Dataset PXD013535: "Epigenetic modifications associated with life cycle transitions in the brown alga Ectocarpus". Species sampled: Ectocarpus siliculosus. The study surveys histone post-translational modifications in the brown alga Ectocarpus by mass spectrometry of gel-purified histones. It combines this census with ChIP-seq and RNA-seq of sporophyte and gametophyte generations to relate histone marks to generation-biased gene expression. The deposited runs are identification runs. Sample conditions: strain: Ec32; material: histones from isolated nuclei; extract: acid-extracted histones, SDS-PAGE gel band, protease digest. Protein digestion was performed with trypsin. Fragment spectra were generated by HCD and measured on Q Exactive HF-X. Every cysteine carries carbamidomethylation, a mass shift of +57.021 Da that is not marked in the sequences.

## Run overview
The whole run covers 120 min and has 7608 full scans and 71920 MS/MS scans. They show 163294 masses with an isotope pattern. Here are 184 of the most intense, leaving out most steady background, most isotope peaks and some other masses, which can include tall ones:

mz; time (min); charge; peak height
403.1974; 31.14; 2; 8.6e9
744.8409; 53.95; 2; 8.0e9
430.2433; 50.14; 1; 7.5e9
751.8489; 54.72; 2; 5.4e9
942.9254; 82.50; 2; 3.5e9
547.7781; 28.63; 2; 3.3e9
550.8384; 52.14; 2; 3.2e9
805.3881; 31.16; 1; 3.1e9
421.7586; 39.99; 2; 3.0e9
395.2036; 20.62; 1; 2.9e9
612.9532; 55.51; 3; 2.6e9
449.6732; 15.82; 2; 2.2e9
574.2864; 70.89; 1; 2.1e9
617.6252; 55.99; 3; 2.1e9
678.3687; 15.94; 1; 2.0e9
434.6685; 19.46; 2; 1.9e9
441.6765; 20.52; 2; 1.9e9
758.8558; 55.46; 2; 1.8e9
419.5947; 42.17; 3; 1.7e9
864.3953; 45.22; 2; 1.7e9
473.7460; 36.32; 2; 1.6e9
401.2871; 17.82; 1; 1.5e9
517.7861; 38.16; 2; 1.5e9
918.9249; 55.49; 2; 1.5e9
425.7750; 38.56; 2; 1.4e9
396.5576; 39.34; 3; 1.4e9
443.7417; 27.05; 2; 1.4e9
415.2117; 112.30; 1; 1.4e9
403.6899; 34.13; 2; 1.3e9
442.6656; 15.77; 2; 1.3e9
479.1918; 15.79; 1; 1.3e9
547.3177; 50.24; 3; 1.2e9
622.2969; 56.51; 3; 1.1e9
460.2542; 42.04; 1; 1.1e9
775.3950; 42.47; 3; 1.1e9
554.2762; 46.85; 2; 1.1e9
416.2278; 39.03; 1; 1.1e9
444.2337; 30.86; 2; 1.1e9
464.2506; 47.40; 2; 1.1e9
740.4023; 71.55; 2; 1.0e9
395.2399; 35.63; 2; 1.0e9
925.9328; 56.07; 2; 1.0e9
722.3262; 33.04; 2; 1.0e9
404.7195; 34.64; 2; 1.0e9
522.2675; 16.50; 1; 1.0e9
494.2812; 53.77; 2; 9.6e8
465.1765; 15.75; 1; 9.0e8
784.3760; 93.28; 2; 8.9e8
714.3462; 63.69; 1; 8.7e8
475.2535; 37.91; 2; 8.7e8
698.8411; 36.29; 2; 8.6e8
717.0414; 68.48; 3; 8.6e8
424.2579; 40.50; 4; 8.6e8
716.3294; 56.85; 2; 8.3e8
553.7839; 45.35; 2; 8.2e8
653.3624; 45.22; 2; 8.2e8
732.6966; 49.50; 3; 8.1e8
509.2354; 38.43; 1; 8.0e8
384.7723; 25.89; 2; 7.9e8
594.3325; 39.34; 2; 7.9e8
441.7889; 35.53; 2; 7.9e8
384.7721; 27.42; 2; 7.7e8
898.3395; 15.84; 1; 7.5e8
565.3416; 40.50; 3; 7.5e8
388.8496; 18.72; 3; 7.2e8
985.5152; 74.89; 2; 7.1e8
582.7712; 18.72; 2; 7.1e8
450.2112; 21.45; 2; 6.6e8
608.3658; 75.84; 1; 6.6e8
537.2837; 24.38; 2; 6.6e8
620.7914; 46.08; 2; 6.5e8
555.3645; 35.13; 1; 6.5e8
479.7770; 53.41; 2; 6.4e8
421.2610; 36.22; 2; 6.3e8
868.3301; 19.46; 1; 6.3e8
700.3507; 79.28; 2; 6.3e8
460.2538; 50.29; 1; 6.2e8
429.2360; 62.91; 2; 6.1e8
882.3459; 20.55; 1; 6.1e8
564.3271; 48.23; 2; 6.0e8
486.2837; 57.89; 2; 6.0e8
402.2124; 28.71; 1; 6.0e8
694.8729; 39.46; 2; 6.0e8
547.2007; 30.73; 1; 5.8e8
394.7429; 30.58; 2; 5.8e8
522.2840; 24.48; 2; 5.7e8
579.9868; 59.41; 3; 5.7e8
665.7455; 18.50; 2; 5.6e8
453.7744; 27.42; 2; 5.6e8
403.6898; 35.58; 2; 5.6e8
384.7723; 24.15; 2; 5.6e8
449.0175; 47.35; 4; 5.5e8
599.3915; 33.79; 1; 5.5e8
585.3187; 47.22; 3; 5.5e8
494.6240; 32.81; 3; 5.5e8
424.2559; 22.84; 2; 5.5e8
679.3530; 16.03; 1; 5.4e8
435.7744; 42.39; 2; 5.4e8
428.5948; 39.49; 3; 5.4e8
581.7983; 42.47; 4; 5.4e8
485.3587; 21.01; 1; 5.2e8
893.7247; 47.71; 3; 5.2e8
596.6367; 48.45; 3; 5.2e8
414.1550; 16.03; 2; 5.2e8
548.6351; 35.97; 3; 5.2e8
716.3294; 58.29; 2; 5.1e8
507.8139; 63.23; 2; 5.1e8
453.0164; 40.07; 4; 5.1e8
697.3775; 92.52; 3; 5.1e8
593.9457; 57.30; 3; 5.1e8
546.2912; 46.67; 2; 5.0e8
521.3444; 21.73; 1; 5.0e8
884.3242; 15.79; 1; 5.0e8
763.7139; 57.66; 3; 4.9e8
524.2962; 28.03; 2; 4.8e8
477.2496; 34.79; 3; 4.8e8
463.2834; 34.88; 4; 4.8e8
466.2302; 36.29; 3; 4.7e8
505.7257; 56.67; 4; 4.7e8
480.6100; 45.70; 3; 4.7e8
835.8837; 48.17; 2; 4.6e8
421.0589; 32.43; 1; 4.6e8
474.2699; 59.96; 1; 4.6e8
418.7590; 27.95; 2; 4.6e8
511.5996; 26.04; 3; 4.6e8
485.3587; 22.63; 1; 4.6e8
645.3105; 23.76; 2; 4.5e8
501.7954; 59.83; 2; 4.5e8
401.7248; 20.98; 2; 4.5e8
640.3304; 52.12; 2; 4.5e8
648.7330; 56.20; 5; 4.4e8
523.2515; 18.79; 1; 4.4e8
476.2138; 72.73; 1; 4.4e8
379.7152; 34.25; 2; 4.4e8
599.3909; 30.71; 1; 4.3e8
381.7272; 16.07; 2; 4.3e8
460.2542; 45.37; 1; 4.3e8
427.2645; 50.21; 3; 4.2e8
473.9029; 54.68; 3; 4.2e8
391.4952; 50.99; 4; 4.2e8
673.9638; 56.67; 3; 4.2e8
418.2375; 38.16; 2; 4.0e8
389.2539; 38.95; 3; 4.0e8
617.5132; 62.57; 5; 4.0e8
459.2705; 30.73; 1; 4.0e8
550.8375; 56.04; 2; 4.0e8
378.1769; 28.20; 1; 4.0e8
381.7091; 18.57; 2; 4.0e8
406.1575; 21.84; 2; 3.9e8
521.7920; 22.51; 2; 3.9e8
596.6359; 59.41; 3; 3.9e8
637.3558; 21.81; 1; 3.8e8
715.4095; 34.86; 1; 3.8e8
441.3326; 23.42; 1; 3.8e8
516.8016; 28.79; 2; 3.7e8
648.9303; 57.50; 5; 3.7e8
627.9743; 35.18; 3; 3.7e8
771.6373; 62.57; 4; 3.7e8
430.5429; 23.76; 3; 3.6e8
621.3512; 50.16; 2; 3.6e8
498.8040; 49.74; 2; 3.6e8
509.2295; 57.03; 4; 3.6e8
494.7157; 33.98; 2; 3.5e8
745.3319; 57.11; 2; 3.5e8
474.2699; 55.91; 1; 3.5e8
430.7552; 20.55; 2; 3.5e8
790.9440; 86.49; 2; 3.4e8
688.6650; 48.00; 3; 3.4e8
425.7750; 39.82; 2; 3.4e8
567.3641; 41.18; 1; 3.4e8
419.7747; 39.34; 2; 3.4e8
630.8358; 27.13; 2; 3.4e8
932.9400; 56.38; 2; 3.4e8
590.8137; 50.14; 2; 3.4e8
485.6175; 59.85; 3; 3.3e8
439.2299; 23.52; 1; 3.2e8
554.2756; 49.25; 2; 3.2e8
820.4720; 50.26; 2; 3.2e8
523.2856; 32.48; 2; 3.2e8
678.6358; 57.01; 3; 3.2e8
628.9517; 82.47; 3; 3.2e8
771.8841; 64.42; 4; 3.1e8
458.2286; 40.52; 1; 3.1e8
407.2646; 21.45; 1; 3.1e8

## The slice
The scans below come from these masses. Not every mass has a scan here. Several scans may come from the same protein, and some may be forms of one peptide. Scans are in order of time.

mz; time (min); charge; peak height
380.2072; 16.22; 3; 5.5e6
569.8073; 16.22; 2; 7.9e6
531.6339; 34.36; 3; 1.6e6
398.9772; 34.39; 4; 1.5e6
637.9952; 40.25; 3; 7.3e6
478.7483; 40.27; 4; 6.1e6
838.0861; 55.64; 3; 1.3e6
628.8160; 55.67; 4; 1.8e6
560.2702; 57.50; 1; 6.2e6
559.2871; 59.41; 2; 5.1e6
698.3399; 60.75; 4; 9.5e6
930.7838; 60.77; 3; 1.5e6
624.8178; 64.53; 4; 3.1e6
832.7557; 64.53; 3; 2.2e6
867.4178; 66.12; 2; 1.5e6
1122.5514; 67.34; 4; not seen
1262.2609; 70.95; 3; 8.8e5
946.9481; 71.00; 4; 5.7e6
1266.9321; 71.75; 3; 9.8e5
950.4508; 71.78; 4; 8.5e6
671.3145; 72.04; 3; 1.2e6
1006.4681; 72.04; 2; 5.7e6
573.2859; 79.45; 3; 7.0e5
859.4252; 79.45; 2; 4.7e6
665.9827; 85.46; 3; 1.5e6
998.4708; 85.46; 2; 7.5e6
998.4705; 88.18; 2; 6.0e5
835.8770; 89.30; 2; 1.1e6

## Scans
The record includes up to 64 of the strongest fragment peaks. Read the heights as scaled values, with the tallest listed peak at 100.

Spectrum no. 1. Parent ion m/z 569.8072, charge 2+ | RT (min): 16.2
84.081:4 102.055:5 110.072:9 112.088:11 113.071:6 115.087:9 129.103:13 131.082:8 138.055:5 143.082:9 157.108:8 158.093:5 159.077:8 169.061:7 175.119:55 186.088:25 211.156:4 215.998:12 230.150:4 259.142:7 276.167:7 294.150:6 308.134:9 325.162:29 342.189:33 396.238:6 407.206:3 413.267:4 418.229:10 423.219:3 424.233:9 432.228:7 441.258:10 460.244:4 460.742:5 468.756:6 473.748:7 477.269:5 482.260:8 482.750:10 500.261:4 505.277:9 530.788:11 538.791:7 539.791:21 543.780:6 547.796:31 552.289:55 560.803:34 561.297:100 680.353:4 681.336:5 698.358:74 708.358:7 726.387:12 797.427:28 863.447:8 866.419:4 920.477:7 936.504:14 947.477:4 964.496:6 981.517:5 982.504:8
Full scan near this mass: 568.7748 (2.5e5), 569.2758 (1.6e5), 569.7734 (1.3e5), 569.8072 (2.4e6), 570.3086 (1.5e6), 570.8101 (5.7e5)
Top candidate: GQRVPTSHTR
Certainty: 99%
Source protein: Glyceraldehyde-3-phosphate dehydrogenase (GAP, D7FSU9)
Ions assigned: 110.072 imm. H, 112.088 imm. R-NH3, 157.108 y1-H2O, 158.093 a2, 169.061 b2-NH3, 175.119 y1, 186.088 b2, 259.142 y2-NH3, 276.167 y2, 325.162 b3-NH3, 342.189 b3, 423.219 b8-H2O++, 424.233 b4-NH3, 432.228 b8++, 441.258 b4, 468.756 y8-NH3++, 473.748 b9-H2O++, 477.269 y8++, 482.750 b9++, 500.261 y4, 560.803 prec-H2O++, 561.297 prec-NH3++, 680.353 y6-H2O, 681.336 y6-NH3, 698.358 y6, 726.387 b7, 797.427 y7, 863.447 b8, 936.504 y8-NH3, 947.477 b9-NH3, 964.496 b9

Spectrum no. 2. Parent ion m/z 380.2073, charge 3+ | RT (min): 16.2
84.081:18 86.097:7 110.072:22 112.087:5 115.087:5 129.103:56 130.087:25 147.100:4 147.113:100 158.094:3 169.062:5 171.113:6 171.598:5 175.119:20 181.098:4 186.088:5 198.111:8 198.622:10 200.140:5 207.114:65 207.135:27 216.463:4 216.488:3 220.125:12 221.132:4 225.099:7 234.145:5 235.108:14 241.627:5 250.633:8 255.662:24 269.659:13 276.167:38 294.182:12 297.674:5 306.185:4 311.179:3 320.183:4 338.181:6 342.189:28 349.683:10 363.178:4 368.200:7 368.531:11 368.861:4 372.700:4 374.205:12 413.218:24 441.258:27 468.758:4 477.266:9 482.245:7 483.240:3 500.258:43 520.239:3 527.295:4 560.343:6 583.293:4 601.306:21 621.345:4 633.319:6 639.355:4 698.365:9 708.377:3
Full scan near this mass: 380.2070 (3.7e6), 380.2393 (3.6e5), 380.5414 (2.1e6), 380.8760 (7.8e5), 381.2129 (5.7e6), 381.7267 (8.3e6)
The same neutral mass as scan 1, at another charge and at about the same time. Recurring here: scan 1's b2, b3, b4, y1, y2, y4, y6 and y8++.
Top candidate: GQRVPTSHTR
Certainty: 99%
Source protein: Glyceraldehyde-3-phosphate dehydrogenase (GAP, D7FSU9)
Ions assigned: 110.072 imm. H, 112.087 imm. R-NH3, 158.094 a2, 169.062 b2-NH3, 171.598 b3++, 175.119 y1, 186.088 b2, 198.111 y3-H2O++, 207.114 y3++, 221.132 b4++, 225.099 int. SH, 241.627 y4-H2O++, 250.633 y4++, 269.659 b5++, 276.167 y2, 311.179 b6-H2O++, 320.183 b6++, 342.189 b3, 349.683 y6++, 374.205 prec-H2O+++, 441.258 b4, 468.758 y8-NH3++, 477.266 y8++, 482.245 y4-H2O, 500.258 y4, 583.293 y5-H2O, 601.306 y5, 621.345 b6-H2O, 639.355 b6, 698.365 y6, 708.377 b7-H2O

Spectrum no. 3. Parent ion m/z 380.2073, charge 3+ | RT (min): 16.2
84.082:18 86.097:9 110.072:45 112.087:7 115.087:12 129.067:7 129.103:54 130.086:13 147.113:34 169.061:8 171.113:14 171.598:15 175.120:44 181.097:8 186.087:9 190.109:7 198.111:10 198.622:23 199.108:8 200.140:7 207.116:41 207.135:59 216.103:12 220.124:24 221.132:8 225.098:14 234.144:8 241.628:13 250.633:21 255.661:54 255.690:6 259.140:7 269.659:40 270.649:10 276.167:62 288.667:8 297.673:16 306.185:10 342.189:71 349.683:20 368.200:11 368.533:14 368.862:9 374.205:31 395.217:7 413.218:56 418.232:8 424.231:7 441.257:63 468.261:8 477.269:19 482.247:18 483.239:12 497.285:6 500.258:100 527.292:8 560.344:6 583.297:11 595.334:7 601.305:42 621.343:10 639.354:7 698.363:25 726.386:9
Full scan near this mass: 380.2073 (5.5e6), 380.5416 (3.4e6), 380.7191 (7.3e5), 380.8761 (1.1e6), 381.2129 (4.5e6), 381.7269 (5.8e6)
Same precursor as scan 2 and at about the same time. Shared peaks include that scan's y2, y3++, y4, y4++, y5, y6, y6++ and y8++.
Top candidate: GQRVPTSHTR
Certainty: 99%
Source protein: Glyceraldehyde-3-phosphate dehydrogenase (GAP, D7FSU9)
Ions assigned: 110.072 imm. H, 112.087 imm. R-NH3, 169.061 b2-NH3, 171.113 int. PT-CO, 171.598 b3++, 175.120 y1, 181.097 int. PT-H2O, 186.087 b2, 198.111 y3-H2O++, 199.108 int. PT, 207.116 y3++, 221.132 b4++, 225.098 int. SH, 241.628 y4-H2O++, 250.633 y4++, 259.140 y2-NH3, 269.659 b5++, 276.167 y2, 342.189 b3, 349.683 y6++, 374.205 prec-H2O+++, 395.217 y3-H2O, 424.231 b4-NH3, 441.257 b4, 468.261 y8-H2O++, 477.269 y8++, 482.247 y4-H2O, 500.258 y4, 583.297 y5-H2O, 601.305 y5, 621.343 b6-H2O, 639.354 b6, 698.363 y6, 726.386 b7

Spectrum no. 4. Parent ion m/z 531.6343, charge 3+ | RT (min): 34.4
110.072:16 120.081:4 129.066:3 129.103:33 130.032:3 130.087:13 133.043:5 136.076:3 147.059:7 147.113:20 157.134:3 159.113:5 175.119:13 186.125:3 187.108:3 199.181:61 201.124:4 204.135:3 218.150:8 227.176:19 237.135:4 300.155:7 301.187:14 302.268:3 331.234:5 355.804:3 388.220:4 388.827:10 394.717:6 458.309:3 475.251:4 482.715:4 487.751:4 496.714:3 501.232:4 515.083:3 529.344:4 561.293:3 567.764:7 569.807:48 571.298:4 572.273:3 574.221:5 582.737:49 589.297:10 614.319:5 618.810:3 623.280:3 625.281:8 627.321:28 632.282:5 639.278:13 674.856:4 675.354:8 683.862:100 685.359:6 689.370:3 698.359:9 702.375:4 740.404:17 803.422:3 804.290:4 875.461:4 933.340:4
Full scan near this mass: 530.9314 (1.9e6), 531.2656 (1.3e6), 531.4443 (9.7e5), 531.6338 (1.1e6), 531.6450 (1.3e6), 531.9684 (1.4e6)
Top candidate: LILDGQRVPTSHTR
Certainty: 90%
Source protein: Glyceraldehyde-3-phosphate dehydrogenase (GAP, D7FSU9)
Ions assigned: 110.072 imm. H, 175.119 y1, 199.181 a2, 227.176 b2, 561.293 y10-NH3++, 569.807 y10++, 618.810 y11-NH3++, 627.321 y11++, 674.856 y12-H2O++, 675.354 y12-NH3++, 683.862 y12++, 698.359 y6, 740.404 y13++

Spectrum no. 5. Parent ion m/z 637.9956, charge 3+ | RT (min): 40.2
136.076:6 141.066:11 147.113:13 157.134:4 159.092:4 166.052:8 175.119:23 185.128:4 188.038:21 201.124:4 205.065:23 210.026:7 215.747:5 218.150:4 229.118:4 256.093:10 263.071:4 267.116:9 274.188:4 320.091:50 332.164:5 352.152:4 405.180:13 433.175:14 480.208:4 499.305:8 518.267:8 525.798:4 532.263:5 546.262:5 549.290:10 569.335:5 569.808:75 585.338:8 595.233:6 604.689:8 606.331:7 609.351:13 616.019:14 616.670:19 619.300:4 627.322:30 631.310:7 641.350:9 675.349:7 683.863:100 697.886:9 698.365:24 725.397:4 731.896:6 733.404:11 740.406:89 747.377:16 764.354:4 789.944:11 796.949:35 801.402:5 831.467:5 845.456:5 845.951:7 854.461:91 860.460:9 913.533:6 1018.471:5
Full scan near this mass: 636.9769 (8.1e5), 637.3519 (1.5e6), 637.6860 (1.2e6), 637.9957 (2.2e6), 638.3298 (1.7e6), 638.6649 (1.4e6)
Against scan 4, the neutral mass is about 319.08 Da heavier. The peaks in common include scan 4's y1, y6, y10++, y11++, y12++ and y13++. Moved by the same mass: scan 4's b2 to 546.262 (b5 here).
Top candidate: GM[Oxidation]DLILDGQRVPTSHTR
Certainty: 99%
Source protein: Glyceraldehyde-3-phosphate dehydrogenase (GAP, D7FSU9)
Ions assigned: 141.066 b2-CH4SO, 175.119 y1, 201.124 int. DL-CO, 205.065 b2, 229.118 int. DL, 256.093 b3-CH4SO, 263.071 int. M[Oxidation]D, 320.091 b3, 405.180 a4, 433.175 b4, 518.267 a5, 546.262 b5, 569.808 y10++, 627.322 y11++, 675.349 y12-NH3++, 683.863 y12++, 698.365 y6, 731.896 y13-NH3++, 740.406 y13++, 796.949 y14++, 845.456 y15-H2O++, 845.951 y15-NH3++, 854.461 y15++

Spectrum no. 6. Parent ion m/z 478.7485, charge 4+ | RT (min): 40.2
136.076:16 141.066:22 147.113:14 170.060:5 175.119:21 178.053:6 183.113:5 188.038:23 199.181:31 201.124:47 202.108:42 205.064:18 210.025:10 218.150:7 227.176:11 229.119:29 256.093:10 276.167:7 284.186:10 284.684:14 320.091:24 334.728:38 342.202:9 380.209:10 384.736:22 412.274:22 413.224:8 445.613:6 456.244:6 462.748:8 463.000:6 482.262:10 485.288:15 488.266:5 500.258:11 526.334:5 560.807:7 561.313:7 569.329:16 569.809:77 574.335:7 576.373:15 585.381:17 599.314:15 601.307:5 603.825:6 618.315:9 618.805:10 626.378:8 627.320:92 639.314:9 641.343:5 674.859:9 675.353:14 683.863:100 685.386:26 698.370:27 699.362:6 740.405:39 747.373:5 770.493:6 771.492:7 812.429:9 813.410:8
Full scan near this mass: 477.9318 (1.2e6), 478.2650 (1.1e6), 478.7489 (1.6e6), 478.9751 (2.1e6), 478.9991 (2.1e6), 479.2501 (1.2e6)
The same neutral mass as scan 5, at another charge and at about the same time. The peaks in common include that scan's b2, b3, y1, y10++, y11++, y12++ and y13++.
Top candidate: GM[Oxidation]DLILDGQRVPTSHTR
Certainty: 99%
Source protein: Glyceraldehyde-3-phosphate dehydrogenase (GAP, D7FSU9)
Ions assigned: 141.066 b2-CH4SO, 175.119 y1, 199.181 int. LI-CO, 201.124 int. DL-CO, 205.064 b2, 227.176 int. LI, 229.119 int. DL, 256.093 b3-CH4SO, 276.167 y2, 320.091 b3, 342.202 int. DLI, 380.209 y10+++, 413.224 y3, 456.244 y12+++, 462.748 prec-CH4SO++++, 463.000 prec-CH4SO++++ M+1, 482.262 b5-CH4SO, 500.258 y4, 560.807 y10-H2O++, 561.313 y10-H2O++ M+1, 569.809 y10++, 601.307 y5, 618.315 y11-H2O++, 618.805 y11-NH3++, 627.320 y11++, 674.859 y12-H2O++, 675.353 y12-NH3++, 683.863 y12++, 740.405 y13++

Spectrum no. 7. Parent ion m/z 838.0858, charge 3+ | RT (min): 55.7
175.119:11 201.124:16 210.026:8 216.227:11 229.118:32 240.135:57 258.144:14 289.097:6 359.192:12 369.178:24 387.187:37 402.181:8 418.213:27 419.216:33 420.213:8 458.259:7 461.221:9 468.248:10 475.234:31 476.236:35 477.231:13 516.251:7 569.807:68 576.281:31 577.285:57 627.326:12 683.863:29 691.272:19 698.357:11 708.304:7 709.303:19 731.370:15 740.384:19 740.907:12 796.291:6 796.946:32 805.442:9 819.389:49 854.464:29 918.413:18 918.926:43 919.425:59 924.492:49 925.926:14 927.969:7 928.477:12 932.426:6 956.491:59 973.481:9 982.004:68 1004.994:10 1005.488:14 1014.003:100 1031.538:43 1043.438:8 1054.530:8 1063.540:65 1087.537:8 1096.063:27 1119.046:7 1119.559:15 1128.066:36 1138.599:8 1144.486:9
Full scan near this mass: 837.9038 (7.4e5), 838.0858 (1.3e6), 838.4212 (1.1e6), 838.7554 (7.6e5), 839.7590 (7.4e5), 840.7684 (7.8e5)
Compared with scan 5, the neutral mass is about 600.27 Da heavier. Shared peaks include scan 5's y1, y6, y10++, y11++, y12++, y14++ and y15++.
Top candidate: GTVEVDGM[Oxidation]DLILDGQRVPTSHTR
Certainty: 99%
Source protein: Glyceraldehyde-3-phosphate dehydrogenase (GAP, D7FSU9)
Ions assigned: 175.119 y1, 201.124 int. TV, 229.118 int. VE, 240.135 b3-H2O, 258.144 b3, 359.192 a4, 369.178 b4-H2O, 387.187 b4, 468.248 b5-H2O, 569.807 y10++, 627.326 y11++, 683.863 y12++, 698.357 y6, 796.946 y14++, 854.464 y15++, 927.969 y16++, 928.477 y16++ M+1, 956.491 b18++, 982.004 y18-CH4SO++, 1004.994 y18-H2O++, 1005.488 y18-NH3++, 1014.003 y18++, 1031.538 y19-CH4SO++, 1054.530 y19-H2O++, 1063.540 y19++, 1096.063 y20-CH4SO++, 1119.046 b21++, 1119.559 y20-NH3++, 1128.066 y20++, 1138.599 y10

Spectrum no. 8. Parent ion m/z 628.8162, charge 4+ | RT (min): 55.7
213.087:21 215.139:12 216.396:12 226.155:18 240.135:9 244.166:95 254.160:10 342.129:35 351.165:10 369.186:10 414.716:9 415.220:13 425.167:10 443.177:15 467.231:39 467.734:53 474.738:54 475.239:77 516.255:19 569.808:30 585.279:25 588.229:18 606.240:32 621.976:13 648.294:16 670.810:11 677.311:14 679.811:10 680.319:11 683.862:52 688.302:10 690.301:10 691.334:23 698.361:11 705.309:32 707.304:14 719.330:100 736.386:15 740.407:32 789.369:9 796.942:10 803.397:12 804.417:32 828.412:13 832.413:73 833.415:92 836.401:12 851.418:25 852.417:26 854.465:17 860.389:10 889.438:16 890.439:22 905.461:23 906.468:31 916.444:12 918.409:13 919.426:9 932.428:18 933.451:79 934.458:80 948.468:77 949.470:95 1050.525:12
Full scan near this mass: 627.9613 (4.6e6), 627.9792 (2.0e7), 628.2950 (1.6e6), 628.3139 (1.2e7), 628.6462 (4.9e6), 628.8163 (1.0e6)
Same neutral mass as scan 7, in a different charge state and at about the same time. Recurring here: scan 7's y6, y10++, y12++, y14++ and y15++.
Top candidate: GTVEVDGM[Oxidation]DLILDGQRVPTSHTR
Certainty: 90%
Source protein: Glyceraldehyde-3-phosphate dehydrogenase (GAP, D7FSU9)
Ions assigned: 240.135 b3-H2O, 569.808 y10++, 683.862 y12++, 698.361 y6, 740.407 y13++, 796.942 y14++, 854.465 y15++, 1050.525 b20++

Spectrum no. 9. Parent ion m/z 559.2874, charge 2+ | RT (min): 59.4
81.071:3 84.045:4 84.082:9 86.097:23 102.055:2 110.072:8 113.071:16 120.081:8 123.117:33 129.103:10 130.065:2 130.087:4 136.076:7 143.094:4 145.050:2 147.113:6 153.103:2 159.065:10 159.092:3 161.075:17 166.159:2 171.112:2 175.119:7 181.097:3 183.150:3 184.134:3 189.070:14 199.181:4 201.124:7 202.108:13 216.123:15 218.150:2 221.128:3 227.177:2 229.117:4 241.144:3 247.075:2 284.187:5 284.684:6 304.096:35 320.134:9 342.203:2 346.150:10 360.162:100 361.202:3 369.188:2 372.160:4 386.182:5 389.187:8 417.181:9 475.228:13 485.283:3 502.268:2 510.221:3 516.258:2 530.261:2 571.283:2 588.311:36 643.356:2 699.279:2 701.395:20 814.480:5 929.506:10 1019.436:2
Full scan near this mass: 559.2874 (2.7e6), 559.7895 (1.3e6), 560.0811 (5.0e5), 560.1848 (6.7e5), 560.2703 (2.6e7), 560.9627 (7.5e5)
Top candidate: GMDLILDGQR
Certainty: 99%
Source protein: Glyceraldehyde-3-phosphate dehydrogenase (GAP, D7FSU9)
Ions assigned: 84.045 imm. Q-NH3, 86.097 imm. L/I, 161.075 a2, 175.119 y1, 189.070 b2, 304.096 b3, 342.203 int. DLI, 360.162 int. MDL, 389.187 a4, 417.181 b4, 475.228 y4, 502.268 a5, 530.261 b5, 571.283 y5-NH3, 588.311 y5, 643.356 b6, 701.395 y6, 814.480 y7, 929.506 y8

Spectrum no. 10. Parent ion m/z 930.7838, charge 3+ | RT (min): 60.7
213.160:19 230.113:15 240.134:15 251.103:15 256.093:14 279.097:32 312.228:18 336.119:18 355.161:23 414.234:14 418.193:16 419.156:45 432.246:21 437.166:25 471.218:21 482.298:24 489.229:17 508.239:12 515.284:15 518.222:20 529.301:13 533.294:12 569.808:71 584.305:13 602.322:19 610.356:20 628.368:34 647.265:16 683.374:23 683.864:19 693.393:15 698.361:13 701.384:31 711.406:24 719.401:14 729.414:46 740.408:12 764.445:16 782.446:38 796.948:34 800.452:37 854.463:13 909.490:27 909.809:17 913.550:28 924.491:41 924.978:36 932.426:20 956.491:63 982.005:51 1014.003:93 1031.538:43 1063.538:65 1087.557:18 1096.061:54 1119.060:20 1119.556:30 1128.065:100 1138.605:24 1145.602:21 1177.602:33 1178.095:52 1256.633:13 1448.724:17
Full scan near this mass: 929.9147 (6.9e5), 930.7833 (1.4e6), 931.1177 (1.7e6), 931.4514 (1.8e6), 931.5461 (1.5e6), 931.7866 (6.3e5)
Against scan 8, the neutral mass is about 278.09 Da heavier. Recurring here: scan 8's y6, y10++, y12++, y13++, y14++ and y15++.
Top candidate: YDGTVEVDGM[Oxidation]DLILDGQRVPTSHTR
Certainty: 99%
Source protein: Glyceraldehyde-3-phosphate dehydrogenase (GAP, D7FSU9)
Ions assigned: 251.103 a2, 279.097 b2, 336.119 b3, 419.156 b4-H2O, 437.166 b4, 518.222 b5-H2O, 569.808 y10++, 647.265 b6-H2O, 683.864 y12++, 698.361 y6, 740.408 y13++, 796.948 y14++, 854.463 y15++, 924.491 y17-CH4SO++, 956.491 y17++, 982.005 y18-CH4SO++, 1014.003 y18++, 1031.538 y19-CH4SO++, 1063.538 y19++, 1096.061 y20-CH4SO++, 1119.060 y20-H2O++, 1119.556 y20-NH3++, 1128.065 y20++, 1138.605 y10, 1145.602 y21-CH4SO++, 1177.602 y21++, 1178.095 y21++ M+1, 1256.633 y23++

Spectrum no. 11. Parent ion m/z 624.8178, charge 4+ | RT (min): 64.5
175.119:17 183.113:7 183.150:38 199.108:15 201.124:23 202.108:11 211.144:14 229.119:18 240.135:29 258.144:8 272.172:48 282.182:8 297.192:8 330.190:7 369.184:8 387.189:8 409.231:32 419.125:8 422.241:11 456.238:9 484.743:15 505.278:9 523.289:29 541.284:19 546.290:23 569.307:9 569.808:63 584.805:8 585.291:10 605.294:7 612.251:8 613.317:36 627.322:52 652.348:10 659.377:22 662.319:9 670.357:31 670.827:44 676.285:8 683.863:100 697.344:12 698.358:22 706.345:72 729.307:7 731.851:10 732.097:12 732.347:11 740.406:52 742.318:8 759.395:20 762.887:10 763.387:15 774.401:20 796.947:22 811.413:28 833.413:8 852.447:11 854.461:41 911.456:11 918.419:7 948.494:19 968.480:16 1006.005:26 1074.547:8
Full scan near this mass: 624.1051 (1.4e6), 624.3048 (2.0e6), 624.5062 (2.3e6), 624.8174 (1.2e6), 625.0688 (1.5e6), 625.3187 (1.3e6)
Relative to scan 7, the neutral mass is about 15.99 Da lighter. Shared peaks include that scan's b4, y1, y6, y10++, y11++, y12++, y14++ and y15++. Moved by the same mass, divided by the ion's charge: scan 7's y18++ to 1006.005.
Top candidate: GTVEVDGMDLILDGQRVPTSHTR
Certainty: 99%
Source protein: Glyceraldehyde-3-phosphate dehydrogenase (GAP, D7FSU9)
Ions assigned: 175.119 y1, 240.135 b3-H2O, 258.144 b3, 387.189 b4, 419.125 int. DGMD, 569.808 y10++, 627.322 y11++, 683.863 y12++, 698.358 y6, 740.406 y13++, 796.947 y14++, 854.461 y15++, 1006.005 y18++

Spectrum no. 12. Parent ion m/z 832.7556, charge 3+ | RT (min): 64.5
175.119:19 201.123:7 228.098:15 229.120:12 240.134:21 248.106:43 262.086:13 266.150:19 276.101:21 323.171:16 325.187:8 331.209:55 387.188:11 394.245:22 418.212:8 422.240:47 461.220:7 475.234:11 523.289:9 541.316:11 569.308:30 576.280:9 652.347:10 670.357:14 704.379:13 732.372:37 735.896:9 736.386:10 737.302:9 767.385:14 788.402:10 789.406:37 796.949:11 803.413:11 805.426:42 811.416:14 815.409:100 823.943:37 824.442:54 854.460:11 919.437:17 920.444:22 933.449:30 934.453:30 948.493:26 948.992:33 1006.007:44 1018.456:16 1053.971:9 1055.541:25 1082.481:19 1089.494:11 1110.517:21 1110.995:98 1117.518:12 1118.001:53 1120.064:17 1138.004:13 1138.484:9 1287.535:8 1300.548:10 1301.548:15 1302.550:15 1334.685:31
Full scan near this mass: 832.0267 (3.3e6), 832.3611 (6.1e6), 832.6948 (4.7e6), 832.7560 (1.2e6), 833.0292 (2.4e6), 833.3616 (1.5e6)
Same neutral mass as scan 11, at another charge and at about the same time. Shared peaks include scan 11's b4, y1, y14++, y15++ and y18++.
Top candidate: GTVEVDGMDLILDGQRVPTSHTR
Certainty: 90%
Source protein: Glyceraldehyde-3-phosphate dehydrogenase (GAP, D7FSU9)
Ions assigned: 175.119 y1, 240.134 b3-H2O, 387.188 b4, 796.949 y14++, 854.460 y15++, 1006.007 y18++, 1055.541 y19++, 1120.064 y20++

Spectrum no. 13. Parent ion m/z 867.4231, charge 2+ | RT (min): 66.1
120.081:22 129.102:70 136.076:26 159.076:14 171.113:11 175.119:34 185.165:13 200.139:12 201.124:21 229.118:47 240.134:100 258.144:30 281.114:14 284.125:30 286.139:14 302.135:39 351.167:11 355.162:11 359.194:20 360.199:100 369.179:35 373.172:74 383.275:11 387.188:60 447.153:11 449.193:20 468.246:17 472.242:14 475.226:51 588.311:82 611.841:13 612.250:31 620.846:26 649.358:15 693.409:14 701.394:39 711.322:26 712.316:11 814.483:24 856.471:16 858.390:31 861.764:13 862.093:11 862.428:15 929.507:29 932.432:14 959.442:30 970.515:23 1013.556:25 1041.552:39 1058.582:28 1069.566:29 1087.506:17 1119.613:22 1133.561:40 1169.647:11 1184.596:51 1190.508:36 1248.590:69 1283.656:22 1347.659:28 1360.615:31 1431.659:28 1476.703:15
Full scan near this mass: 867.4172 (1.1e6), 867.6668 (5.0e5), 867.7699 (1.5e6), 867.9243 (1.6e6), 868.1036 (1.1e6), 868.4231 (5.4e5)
Against scan 7, the neutral mass is about 778.40 Da lighter. Shared peaks include that scan's b3, b4 and y1. Moved by the same mass: that scan's y10 to 360.199 (y3 here).
Top candidate: GTVEVDGM[Oxidation]DLILDGQR
Certainty: 99%
Source protein: Glyceraldehyde-3-phosphate dehydrogenase (GAP, D7FSU9)
Ions assigned: 159.076 b2, 175.119 y1, 201.124 int. TV, 229.118 int. VE, 240.134 b3-H2O, 258.144 b3, 286.139 int. LDG, 359.194 a4, 360.199 y3, 369.179 b4-H2O, 387.188 b4, 468.246 b5-H2O, 475.226 y4, 588.311 y5, 701.394 y6, 814.483 y7, 929.507 y8, 1069.566 y10-CH4SO, 1133.561 y10, 1184.596 y11-CH4SO, 1248.590 y11, 1283.656 y12-CH4SO, 1347.659 y12, 1431.659 b14, 1476.703 y13

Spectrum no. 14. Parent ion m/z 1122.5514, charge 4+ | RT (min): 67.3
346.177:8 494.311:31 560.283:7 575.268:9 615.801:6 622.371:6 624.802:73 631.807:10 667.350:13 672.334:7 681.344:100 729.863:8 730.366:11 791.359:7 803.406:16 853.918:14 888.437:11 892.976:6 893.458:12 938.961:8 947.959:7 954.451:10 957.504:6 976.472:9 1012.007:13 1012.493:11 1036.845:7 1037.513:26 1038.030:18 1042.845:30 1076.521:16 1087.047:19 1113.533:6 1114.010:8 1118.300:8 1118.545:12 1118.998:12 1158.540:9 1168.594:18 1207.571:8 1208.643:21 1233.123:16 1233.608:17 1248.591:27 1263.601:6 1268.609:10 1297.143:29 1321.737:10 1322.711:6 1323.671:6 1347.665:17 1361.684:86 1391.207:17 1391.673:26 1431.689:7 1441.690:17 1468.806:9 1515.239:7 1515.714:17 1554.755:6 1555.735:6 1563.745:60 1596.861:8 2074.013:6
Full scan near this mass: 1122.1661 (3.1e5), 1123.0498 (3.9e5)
Top candidate: VPTSHTRNPEEIPFTSTGAEYVCESTGAFLTEEKVQPHLK
Certainty: 99%
Source protein: Glyceraldehyde-3-phosphate dehydrogenase (GAP, D7FSU9)
Ions assigned: 346.177 int. PFT, 494.311 y4, 560.283 b10++, 615.801 b11-H2O++, 622.371 y5, 624.802 b11++, 672.334 b12-H2O++, 681.344 b12++, 729.863 b13++, 730.366 b13++ M+1, 803.406 b14++, 853.918 b15++, 888.437 b16-H2O++, 892.976 y16++, 893.458 b8, 938.961 b17-H2O++, 947.959 b17++, 957.504 y17++, 976.472 b18++, 1012.007 b19++, 1037.513 y18++, 1042.845 y28+++, 1076.521 b20++, 1087.047 y19++, 1118.300 prec-NH3++++, 1118.545 prec-NH3++++ M+1, 1168.594 y20++, 1207.571 b22++, 1208.643 y10, 1233.123 y21++, 1248.591 b11, 1268.609 y22++, 1297.143 y23++, 1321.737 y11, 1347.665 y24++, 1361.684 b12, 1441.690 y26++, 1468.806 y12, 1515.239 y27++, 1554.755 y28-H2O++, 1563.745 y28++, 1596.861 y14, 2074.013 y18

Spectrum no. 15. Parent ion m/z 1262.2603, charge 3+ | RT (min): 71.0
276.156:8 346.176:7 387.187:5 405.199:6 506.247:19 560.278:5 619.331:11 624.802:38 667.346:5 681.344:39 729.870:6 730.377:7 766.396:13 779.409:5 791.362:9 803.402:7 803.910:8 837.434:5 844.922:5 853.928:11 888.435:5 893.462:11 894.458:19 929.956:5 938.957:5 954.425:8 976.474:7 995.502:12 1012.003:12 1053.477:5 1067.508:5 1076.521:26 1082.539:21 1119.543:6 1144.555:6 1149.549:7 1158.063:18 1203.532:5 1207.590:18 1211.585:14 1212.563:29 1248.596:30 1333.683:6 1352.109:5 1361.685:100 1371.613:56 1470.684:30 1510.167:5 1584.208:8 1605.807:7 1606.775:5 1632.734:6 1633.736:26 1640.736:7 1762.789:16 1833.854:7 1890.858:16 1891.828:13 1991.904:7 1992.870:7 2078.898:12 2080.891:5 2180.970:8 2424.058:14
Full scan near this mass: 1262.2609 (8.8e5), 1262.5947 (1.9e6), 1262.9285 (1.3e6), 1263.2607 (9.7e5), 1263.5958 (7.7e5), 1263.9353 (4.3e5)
Compared with scan 14, this peptide measures about 702.42 Da lighter. The peaks in common include that scan's b12++, b13++, b14++, b15++, b18++, b19++, b20++ and b22++. Shifted by that mass, divided by the ion's charge: that scan's y11 to 619.331 (y5 here), y12 to 766.396 (y6 here), y14 to 894.458 (y8 here), y18 to 1371.613 (y12 here), y28++ to 1212.563 (y22++ here).
Top candidate: VPTSHTRNPEEIPFTSTGAEYVCESTGAFLTEEK
Certainty: 99%
Source protein: Glyceraldehyde-3-phosphate dehydrogenase (GAP, D7FSU9)
Ions assigned: 276.156 y2, 346.176 int. PFT, 387.187 y3-H2O, 405.199 y3, 506.247 y4, 560.278 b10++, 619.331 y5, 624.802 b11++, 681.344 b12++, 729.870 b13++, 730.377 b13++ M+1, 766.396 y6, 779.409 b7, 803.402 b14++, 803.910 b14++ M+1, 837.434 y7, 844.922 b15-H2O++, 853.928 b15++, 888.435 b16-H2O++, 893.462 b8, 894.458 y8, 938.957 b17-H2O++, 976.474 b18++, 995.502 y9, 1012.003 b19++, 1067.508 b20-H2O++, 1076.521 b20++, 1082.539 y10, 1119.543 b10, 1149.549 b21-NH3++, 1158.063 b21++, 1203.532 y22-H2O++, 1207.590 b22++, 1211.585 y11, 1212.563 y22++, 1248.596 b11, 1333.683 a12, 1352.109 b24++, 1361.685 b12, 1371.613 y12, 1470.684 y13, 1510.167 b28++, 1605.807 b14, 1633.736 y14, 1762.789 y15, 1833.854 y16, 1890.858 y17, 1991.904 y18, 2078.898 y19, 2424.058 y22

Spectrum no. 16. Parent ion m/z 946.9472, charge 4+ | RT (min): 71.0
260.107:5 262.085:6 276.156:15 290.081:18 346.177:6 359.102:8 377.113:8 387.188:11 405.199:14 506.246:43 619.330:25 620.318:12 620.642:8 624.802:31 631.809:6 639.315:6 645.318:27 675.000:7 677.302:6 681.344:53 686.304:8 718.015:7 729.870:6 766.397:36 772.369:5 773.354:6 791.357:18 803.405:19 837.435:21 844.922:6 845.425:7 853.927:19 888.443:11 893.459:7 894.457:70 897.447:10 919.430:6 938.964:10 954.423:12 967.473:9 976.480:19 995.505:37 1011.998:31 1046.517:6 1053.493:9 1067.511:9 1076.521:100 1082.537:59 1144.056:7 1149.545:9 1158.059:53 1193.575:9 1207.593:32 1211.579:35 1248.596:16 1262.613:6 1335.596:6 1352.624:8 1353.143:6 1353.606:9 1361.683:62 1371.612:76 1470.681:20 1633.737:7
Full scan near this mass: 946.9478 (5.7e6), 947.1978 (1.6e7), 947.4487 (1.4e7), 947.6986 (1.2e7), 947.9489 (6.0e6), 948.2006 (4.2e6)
The same neutral mass as scan 15, in a different charge state and at about the same time. Recurring here: scan 15's y7, y8, y9, y10, y11, y12, y13 and y14.
Top candidate: VPTSHTRNPEEIPFTSTGAEYVCESTGAFLTEEK
Certainty: 99%
Source protein: Glyceraldehyde-3-phosphate dehydrogenase (GAP, D7FSU9)
Ions assigned: 260.107 int. VC, 262.085 int. CE-CO, 276.156 y2, 290.081 int. CE, 346.177 int. PFT, 359.102 int. CES-H2O, 377.113 int. CES, 387.188 y3-H2O, 405.199 y3, 506.246 y4, 619.330 y5, 624.802 b11++, 675.000 b19+++, 677.302 y12-H2O++, 681.344 b12++, 686.304 y12++, 718.015 b20+++, 729.870 b13++, 766.397 y6, 772.369 b21+++, 803.405 b14++, 837.435 y7, 844.922 b15-H2O++, 845.425 b15-H2O++ M+1, 853.927 b15++, 888.443 b16-H2O++, 893.459 b8, 894.457 y8, 897.447 b16++, 938.964 b17-H2O++, 967.473 b18-H2O++, 976.480 b18++, 995.505 y9, 1011.998 b19++, 1067.511 b20-H2O++, 1076.521 b20++, 1082.537 y10, 1149.545 b21-NH3++, 1158.059 b21++, 1193.575 y11-H2O, 1207.593 b22++, 1211.579 y11, 1248.596 b11, 1353.606 y12-H2O, 1361.683 b12, 1371.612 y12, 1470.681 y13, 1633.737 y14

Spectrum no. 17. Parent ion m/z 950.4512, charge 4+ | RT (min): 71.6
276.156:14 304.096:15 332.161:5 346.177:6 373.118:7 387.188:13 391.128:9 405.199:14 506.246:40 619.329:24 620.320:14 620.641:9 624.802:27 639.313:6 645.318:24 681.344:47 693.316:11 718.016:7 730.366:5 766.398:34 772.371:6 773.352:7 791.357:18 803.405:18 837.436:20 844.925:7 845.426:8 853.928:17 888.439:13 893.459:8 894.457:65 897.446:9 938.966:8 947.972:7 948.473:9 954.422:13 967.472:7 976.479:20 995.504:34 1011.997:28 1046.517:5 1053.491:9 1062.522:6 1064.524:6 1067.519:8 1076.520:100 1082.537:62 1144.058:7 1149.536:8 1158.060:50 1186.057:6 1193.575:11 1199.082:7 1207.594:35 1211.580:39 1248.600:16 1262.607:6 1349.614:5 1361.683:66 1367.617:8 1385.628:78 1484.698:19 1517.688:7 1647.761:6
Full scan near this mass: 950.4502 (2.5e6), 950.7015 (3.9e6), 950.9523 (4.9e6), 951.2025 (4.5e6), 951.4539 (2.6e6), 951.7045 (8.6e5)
Against scan 16, the neutral mass is about 14.02 Da heavier. Shared peaks include scan 16's y3, y4, y5, y6, y7, y8, y9 and y10. Moved by the same mass, divided by the ion's charge: that scan's y12 to 1385.628, y12++ to 693.316, y13 to 1484.698, y14 to 1647.761.
Top candidate: VPTSHTRNPEEIPFTSTGAEYVCE[Methyl]STGAFLTEEK
Certainty: 99%
Source protein: Glyceraldehyde-3-phosphate dehydrogenase (GAP, D7FSU9)
Ions assigned: 276.156 y2, 304.096 int. CE[Methyl], 346.177 int. PFT, 373.118 int. CE[Methyl]S-H2O, 387.188 y3-H2O, 391.128 int. CE[Methyl]S, 405.199 y3, 506.246 y4, 619.329 y5, 624.802 b11++, 681.344 b12++, 693.316 y12++, 718.016 b20+++, 766.398 y6, 772.371 b21+++, 803.405 b14++, 837.436 y7, 844.925 b15-H2O++, 845.426 b15-H2O++ M+1, 853.928 b15++, 888.439 b16-H2O++, 893.459 b8, 894.457 y8, 897.446 b16++, 938.966 b17-H2O++, 947.972 b17++, 948.473 b17++ M+1, 967.472 b18-H2O++, 976.479 b18++, 995.504 y9, 1011.997 b19++, 1064.524 y10-H2O, 1067.519 b20-H2O++, 1076.520 b20++, 1082.537 y10, 1149.536 b21-NH3++, 1158.060 b21++, 1199.082 b22-NH3++, 1207.594 b22++, 1248.600 b11, 1361.683 b12, 1367.617 y12-H2O, 1385.628 y12, 1484.698 y13, 1647.761 y14

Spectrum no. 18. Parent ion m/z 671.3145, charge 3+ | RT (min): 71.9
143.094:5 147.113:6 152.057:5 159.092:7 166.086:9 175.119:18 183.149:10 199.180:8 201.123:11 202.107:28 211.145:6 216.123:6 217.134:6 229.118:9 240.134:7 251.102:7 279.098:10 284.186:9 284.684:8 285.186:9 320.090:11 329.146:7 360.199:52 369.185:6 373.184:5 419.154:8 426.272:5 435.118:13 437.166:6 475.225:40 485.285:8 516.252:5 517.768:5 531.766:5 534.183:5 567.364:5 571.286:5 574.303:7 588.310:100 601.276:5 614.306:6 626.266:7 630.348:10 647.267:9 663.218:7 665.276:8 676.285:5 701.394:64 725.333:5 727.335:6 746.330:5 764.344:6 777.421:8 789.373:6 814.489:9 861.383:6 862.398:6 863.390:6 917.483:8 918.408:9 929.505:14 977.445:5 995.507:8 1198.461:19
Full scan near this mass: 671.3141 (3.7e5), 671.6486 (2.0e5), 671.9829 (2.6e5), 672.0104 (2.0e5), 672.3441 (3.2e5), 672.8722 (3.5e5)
Against scan 13, this peptide measures about 278.09 Da heavier. Recurring here: that scan's y1, y3, y4, y5, y6 and y8. Shifted by that mass: scan 13's b2 to 437.166 (b4 here), b4 to 665.276 (b6 here).
Top candidate: YDGTVEVDGM[Oxidation]DLILDGQR
Certainty: 99%
Source protein: Glyceraldehyde-3-phosphate dehydrogenase (GAP, D7FSU9)
Ions assigned: 175.119 y1, 201.123 int. TV, 229.118 int. VE, 251.102 a2, 279.098 b2, 320.090 int. DGM[Oxidation], 360.199 y3, 419.154 b4-H2O, 435.118 int. DGM[Oxidation]D, 437.166 b4, 475.225 y4, 571.286 y5-NH3, 588.310 y5, 647.267 b6-H2O, 665.276 b6, 701.394 y6, 746.330 b7-H2O, 764.344 b7, 929.505 y8, 1198.461 b11

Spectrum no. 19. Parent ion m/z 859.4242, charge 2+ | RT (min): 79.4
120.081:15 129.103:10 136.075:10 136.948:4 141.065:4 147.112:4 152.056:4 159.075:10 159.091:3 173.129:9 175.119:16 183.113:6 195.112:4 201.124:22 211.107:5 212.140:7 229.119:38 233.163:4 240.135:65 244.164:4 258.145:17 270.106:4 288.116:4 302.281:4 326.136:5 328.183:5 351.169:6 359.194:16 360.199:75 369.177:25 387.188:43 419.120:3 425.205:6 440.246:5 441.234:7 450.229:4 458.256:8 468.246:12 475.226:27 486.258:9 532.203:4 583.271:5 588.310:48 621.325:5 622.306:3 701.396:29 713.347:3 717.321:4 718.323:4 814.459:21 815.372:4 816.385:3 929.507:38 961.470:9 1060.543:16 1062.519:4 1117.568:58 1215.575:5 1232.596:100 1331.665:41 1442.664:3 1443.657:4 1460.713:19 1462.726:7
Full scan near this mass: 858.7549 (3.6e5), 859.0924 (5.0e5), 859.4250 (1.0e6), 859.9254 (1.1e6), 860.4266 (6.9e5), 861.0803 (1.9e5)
Relative to scan 13, the neutral mass is about 16.00 Da lighter. Recurring here: that scan's b3, b4, y1, y3, y4, y5, y6 and y8. Shifted by that mass: scan 13's y10 to 1117.568, y11 to 1232.596, y12 to 1331.665, y13 to 1460.713.
Top candidate: GTVEVDGMDLILDGQR
Certainty: 99%
Source protein: Glyceraldehyde-3-phosphate dehydrogenase (GAP, D7FSU9)
Ions assigned: 141.065 b2-H2O, 159.075 b2, 173.129 int. TV-CO, 175.119 y1, 183.113 int. TV-H2O, 201.124 int. TV, 211.107 int. VE-H2O, 229.119 int. VE, 240.135 b3-H2O, 258.145 b3, 359.194 a4, 360.199 y3, 369.177 b4-H2O, 387.188 b4, 468.246 b5-H2O, 475.226 y4, 486.258 b5, 583.271 b6-H2O, 588.310 y5, 701.396 y6, 929.507 y8, 1060.543 y9, 1117.568 y10, 1215.575 y11-NH3, 1232.596 y11, 1331.665 y12, 1460.713 y13

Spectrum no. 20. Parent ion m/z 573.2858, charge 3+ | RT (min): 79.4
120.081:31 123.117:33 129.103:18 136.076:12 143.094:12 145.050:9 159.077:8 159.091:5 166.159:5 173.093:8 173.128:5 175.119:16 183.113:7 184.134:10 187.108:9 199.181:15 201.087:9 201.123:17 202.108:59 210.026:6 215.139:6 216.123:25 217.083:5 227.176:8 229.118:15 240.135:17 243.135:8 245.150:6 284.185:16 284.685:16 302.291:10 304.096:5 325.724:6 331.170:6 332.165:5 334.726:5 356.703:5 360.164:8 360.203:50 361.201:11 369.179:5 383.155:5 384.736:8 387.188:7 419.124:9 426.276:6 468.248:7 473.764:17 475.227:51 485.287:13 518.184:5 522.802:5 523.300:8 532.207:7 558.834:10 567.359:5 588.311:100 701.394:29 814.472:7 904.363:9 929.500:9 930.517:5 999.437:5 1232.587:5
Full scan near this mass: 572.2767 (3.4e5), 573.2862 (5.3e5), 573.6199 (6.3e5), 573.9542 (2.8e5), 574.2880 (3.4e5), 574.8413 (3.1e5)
The same neutral mass as scan 19, at another charge and at about the same time. Shared peaks include scan 19's b4, y1, y3, y4, y5, y6, y8 and y11.
Top candidate: GTVEVDGMDLILDGQR
Certainty: 99%
Source protein: Glyceraldehyde-3-phosphate dehydrogenase (GAP, D7FSU9)
Ions assigned: 159.077 b2, 175.119 y1, 240.135 b3-H2O, 304.096 int. DGM, 360.203 y3, 369.179 b4-H2O, 387.188 b4, 419.124 int. DGMD, 468.248 b5-H2O, 475.227 y4, 588.311 y5, 701.394 y6, 814.472 y7, 929.500 y8, 999.437 b10-H2O, 1232.587 y11

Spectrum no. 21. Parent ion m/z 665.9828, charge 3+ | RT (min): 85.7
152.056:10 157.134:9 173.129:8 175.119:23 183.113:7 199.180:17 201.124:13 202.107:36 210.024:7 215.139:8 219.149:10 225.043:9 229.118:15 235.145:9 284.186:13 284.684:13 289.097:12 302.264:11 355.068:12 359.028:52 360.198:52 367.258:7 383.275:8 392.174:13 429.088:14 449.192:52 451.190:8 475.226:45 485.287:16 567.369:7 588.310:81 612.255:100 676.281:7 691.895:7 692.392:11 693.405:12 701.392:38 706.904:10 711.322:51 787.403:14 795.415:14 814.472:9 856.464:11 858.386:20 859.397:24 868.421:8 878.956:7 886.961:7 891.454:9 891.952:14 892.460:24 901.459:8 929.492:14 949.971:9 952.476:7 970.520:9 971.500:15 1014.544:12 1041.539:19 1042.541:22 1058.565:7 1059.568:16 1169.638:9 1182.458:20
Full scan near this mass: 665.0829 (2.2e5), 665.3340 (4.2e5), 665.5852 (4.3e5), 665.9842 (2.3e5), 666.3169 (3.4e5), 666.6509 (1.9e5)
Against scan 18, the neutral mass is about 16.00 Da lighter. The peaks in common include that scan's y1, y3, y4, y5, y6 and y8. Moved by the same mass: that scan's b11 to 1182.458.
Top candidate: YDGTVEVDGMDLILDGQR
Certainty: 90%
Source protein: Glyceraldehyde-3-phosphate dehydrogenase (GAP, D7FSU9)
Ions assigned: 175.119 y1, 360.198 y3, 475.226 y4, 588.310 y5, 701.392 y6, 814.472 y7, 929.492 y8, 1042.541 y9-H2O, 1182.458 b11

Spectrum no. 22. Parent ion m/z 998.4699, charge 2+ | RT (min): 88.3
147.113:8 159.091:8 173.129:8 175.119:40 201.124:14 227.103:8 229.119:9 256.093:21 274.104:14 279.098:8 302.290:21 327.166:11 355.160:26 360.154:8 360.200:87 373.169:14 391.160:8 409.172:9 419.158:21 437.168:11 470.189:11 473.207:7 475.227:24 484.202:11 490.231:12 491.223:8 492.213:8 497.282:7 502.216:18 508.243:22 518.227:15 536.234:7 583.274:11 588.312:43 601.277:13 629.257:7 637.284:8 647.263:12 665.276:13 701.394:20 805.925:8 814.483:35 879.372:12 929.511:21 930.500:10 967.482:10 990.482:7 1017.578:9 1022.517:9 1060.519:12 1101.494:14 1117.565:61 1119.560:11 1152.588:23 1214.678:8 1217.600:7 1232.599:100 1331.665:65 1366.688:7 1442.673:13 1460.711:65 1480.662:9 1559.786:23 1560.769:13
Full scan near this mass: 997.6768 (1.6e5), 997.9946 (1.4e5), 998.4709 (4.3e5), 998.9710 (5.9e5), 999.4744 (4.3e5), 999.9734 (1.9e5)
Same neutral mass as scan 21, in a different charge state, but 3 min later. The peaks in common include scan 21's y1, y3, y4, y5, y6, y7 and y8.
Top candidate: YDGTVEVDGMDLILDGQR
Certainty: 99%
Source protein: Glyceraldehyde-3-phosphate dehydrogenase (GAP, D7FSU9)
Ions assigned: 173.129 int. TV-CO, 175.119 y1, 201.124 int. TV, 229.119 int. VE, 256.093 int. DGT-H2O, 274.104 int. DGT, 279.098 b2, 360.200 y3, 409.172 a4, 419.158 b4-H2O, 437.168 b4, 475.227 y4, 508.243 a5, 518.227 b5-H2O, 536.234 b5, 588.312 y5, 637.284 a6, 647.263 b6-H2O, 665.276 b6, 701.394 y6, 814.483 y7, 879.372 b8, 929.511 y8, 1117.565 y10, 1232.599 y11, 1331.665 y12, 1460.711 y13, 1559.786 y14

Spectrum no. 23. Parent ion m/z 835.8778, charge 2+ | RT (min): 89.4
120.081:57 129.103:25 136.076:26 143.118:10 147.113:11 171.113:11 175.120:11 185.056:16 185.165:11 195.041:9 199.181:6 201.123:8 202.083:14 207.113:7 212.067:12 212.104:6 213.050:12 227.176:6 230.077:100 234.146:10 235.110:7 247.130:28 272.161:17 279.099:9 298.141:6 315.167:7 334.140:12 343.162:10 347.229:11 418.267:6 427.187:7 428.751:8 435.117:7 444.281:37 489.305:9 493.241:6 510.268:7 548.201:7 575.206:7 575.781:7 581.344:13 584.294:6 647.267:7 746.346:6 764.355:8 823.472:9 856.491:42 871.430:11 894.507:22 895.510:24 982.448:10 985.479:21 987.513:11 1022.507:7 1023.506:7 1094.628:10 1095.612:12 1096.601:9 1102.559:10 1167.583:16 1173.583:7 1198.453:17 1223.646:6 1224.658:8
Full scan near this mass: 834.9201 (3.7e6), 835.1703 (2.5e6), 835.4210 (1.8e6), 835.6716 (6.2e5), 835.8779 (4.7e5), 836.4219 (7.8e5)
Relative to scan 18, this peptide measures about 341.18 Da lighter. Shared peaks include scan 18's b2, b7 and b11. Shifted by that mass: scan 18's y5 to 247.130 (y2 here).
Top candidate: YDGTVEVDGM[Oxidation]DLILD
Certainty: 65%
Source protein: Glyceraldehyde-3-phosphate dehydrogenase (GAP, D7FSU9), if the peptide is right
Ions assigned: 136.076 imm. Y, 247.130 y2, 279.099 b2, 647.267 b6-H2O, 746.346 b7-H2O, 764.355 b7, 1198.453 b11

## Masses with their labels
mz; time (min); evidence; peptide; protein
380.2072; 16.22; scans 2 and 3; GQRVPTSHTR; GAP
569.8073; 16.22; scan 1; GQRVPTSHTR; GAP
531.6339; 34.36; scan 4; LILDGQRVPTSHTR; GAP
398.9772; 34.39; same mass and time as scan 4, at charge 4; LILDGQRVPTSHTR; GAP
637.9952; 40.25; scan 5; GM[Oxidation]DLILDGQRVPTSHTR; GAP
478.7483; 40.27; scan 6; GM[Oxidation]DLILDGQRVPTSHTR; GAP
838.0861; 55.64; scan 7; GTVEVDGM[Oxidation]DLILDGQRVPTSHTR; GAP
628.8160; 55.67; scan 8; GTVEVDGM[Oxidation]DLILDGQRVPTSHTR; GAP
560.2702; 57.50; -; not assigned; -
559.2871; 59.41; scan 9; GMDLILDGQR; GAP
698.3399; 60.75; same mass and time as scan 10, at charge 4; YDGTVEVDGM[Oxidation]DLILDGQRVPTSHTR; GAP
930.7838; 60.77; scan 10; YDGTVEVDGM[Oxidation]DLILDGQRVPTSHTR; GAP
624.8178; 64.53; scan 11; GTVEVDGMDLILDGQRVPTSHTR; GAP
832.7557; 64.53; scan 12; GTVEVDGMDLILDGQRVPTSHTR; GAP
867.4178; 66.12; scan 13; GTVEVDGM[Oxidation]DLILDGQR; GAP
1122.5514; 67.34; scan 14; VPTSHTRNPEEIPFTSTGAEYVCESTGAFLTEEKVQPHLK; GAP
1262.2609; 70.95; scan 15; VPTSHTRNPEEIPFTSTGAEYVCESTGAFLTEEK; GAP
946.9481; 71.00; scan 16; VPTSHTRNPEEIPFTSTGAEYVCESTGAFLTEEK; GAP
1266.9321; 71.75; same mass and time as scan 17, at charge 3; VPTSHTRNPEEIPFTSTGAEYVCE[Methyl]STGAFLTEEK; GAP
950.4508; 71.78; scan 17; VPTSHTRNPEEIPFTSTGAEYVCE[Methyl]STGAFLTEEK; GAP
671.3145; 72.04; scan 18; YDGTVEVDGM[Oxidation]DLILDGQR; GAP
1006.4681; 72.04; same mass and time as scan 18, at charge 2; YDGTVEVDGM[Oxidation]DLILDGQR; GAP
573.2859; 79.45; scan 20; GTVEVDGMDLILDGQR; GAP
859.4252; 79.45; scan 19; GTVEVDGMDLILDGQR; GAP
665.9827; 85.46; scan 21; YDGTVEVDGMDLILDGQR; GAP
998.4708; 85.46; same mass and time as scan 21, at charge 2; YDGTVEVDGMDLILDGQR; GAP
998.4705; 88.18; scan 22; YDGTVEVDGMDLILDGQR; GAP
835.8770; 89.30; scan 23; YDGTVEVDGM[Oxidation]DLILD (uncertain); GAP, if the peptide is right

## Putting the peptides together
- Scans 1, 2, 3, 4, 5, 6, 7, 8, 9, 10, 11, 12, 13, 14, 15, 16, 17, 18, 19, 20, 21 and 22: 10 peptides of Glyceraldehyde-3-phosphate dehydrogenase (GAP, D7FSU9). These scans cover residues 97-154 of its 385 residues. Scan 23 may belong here too.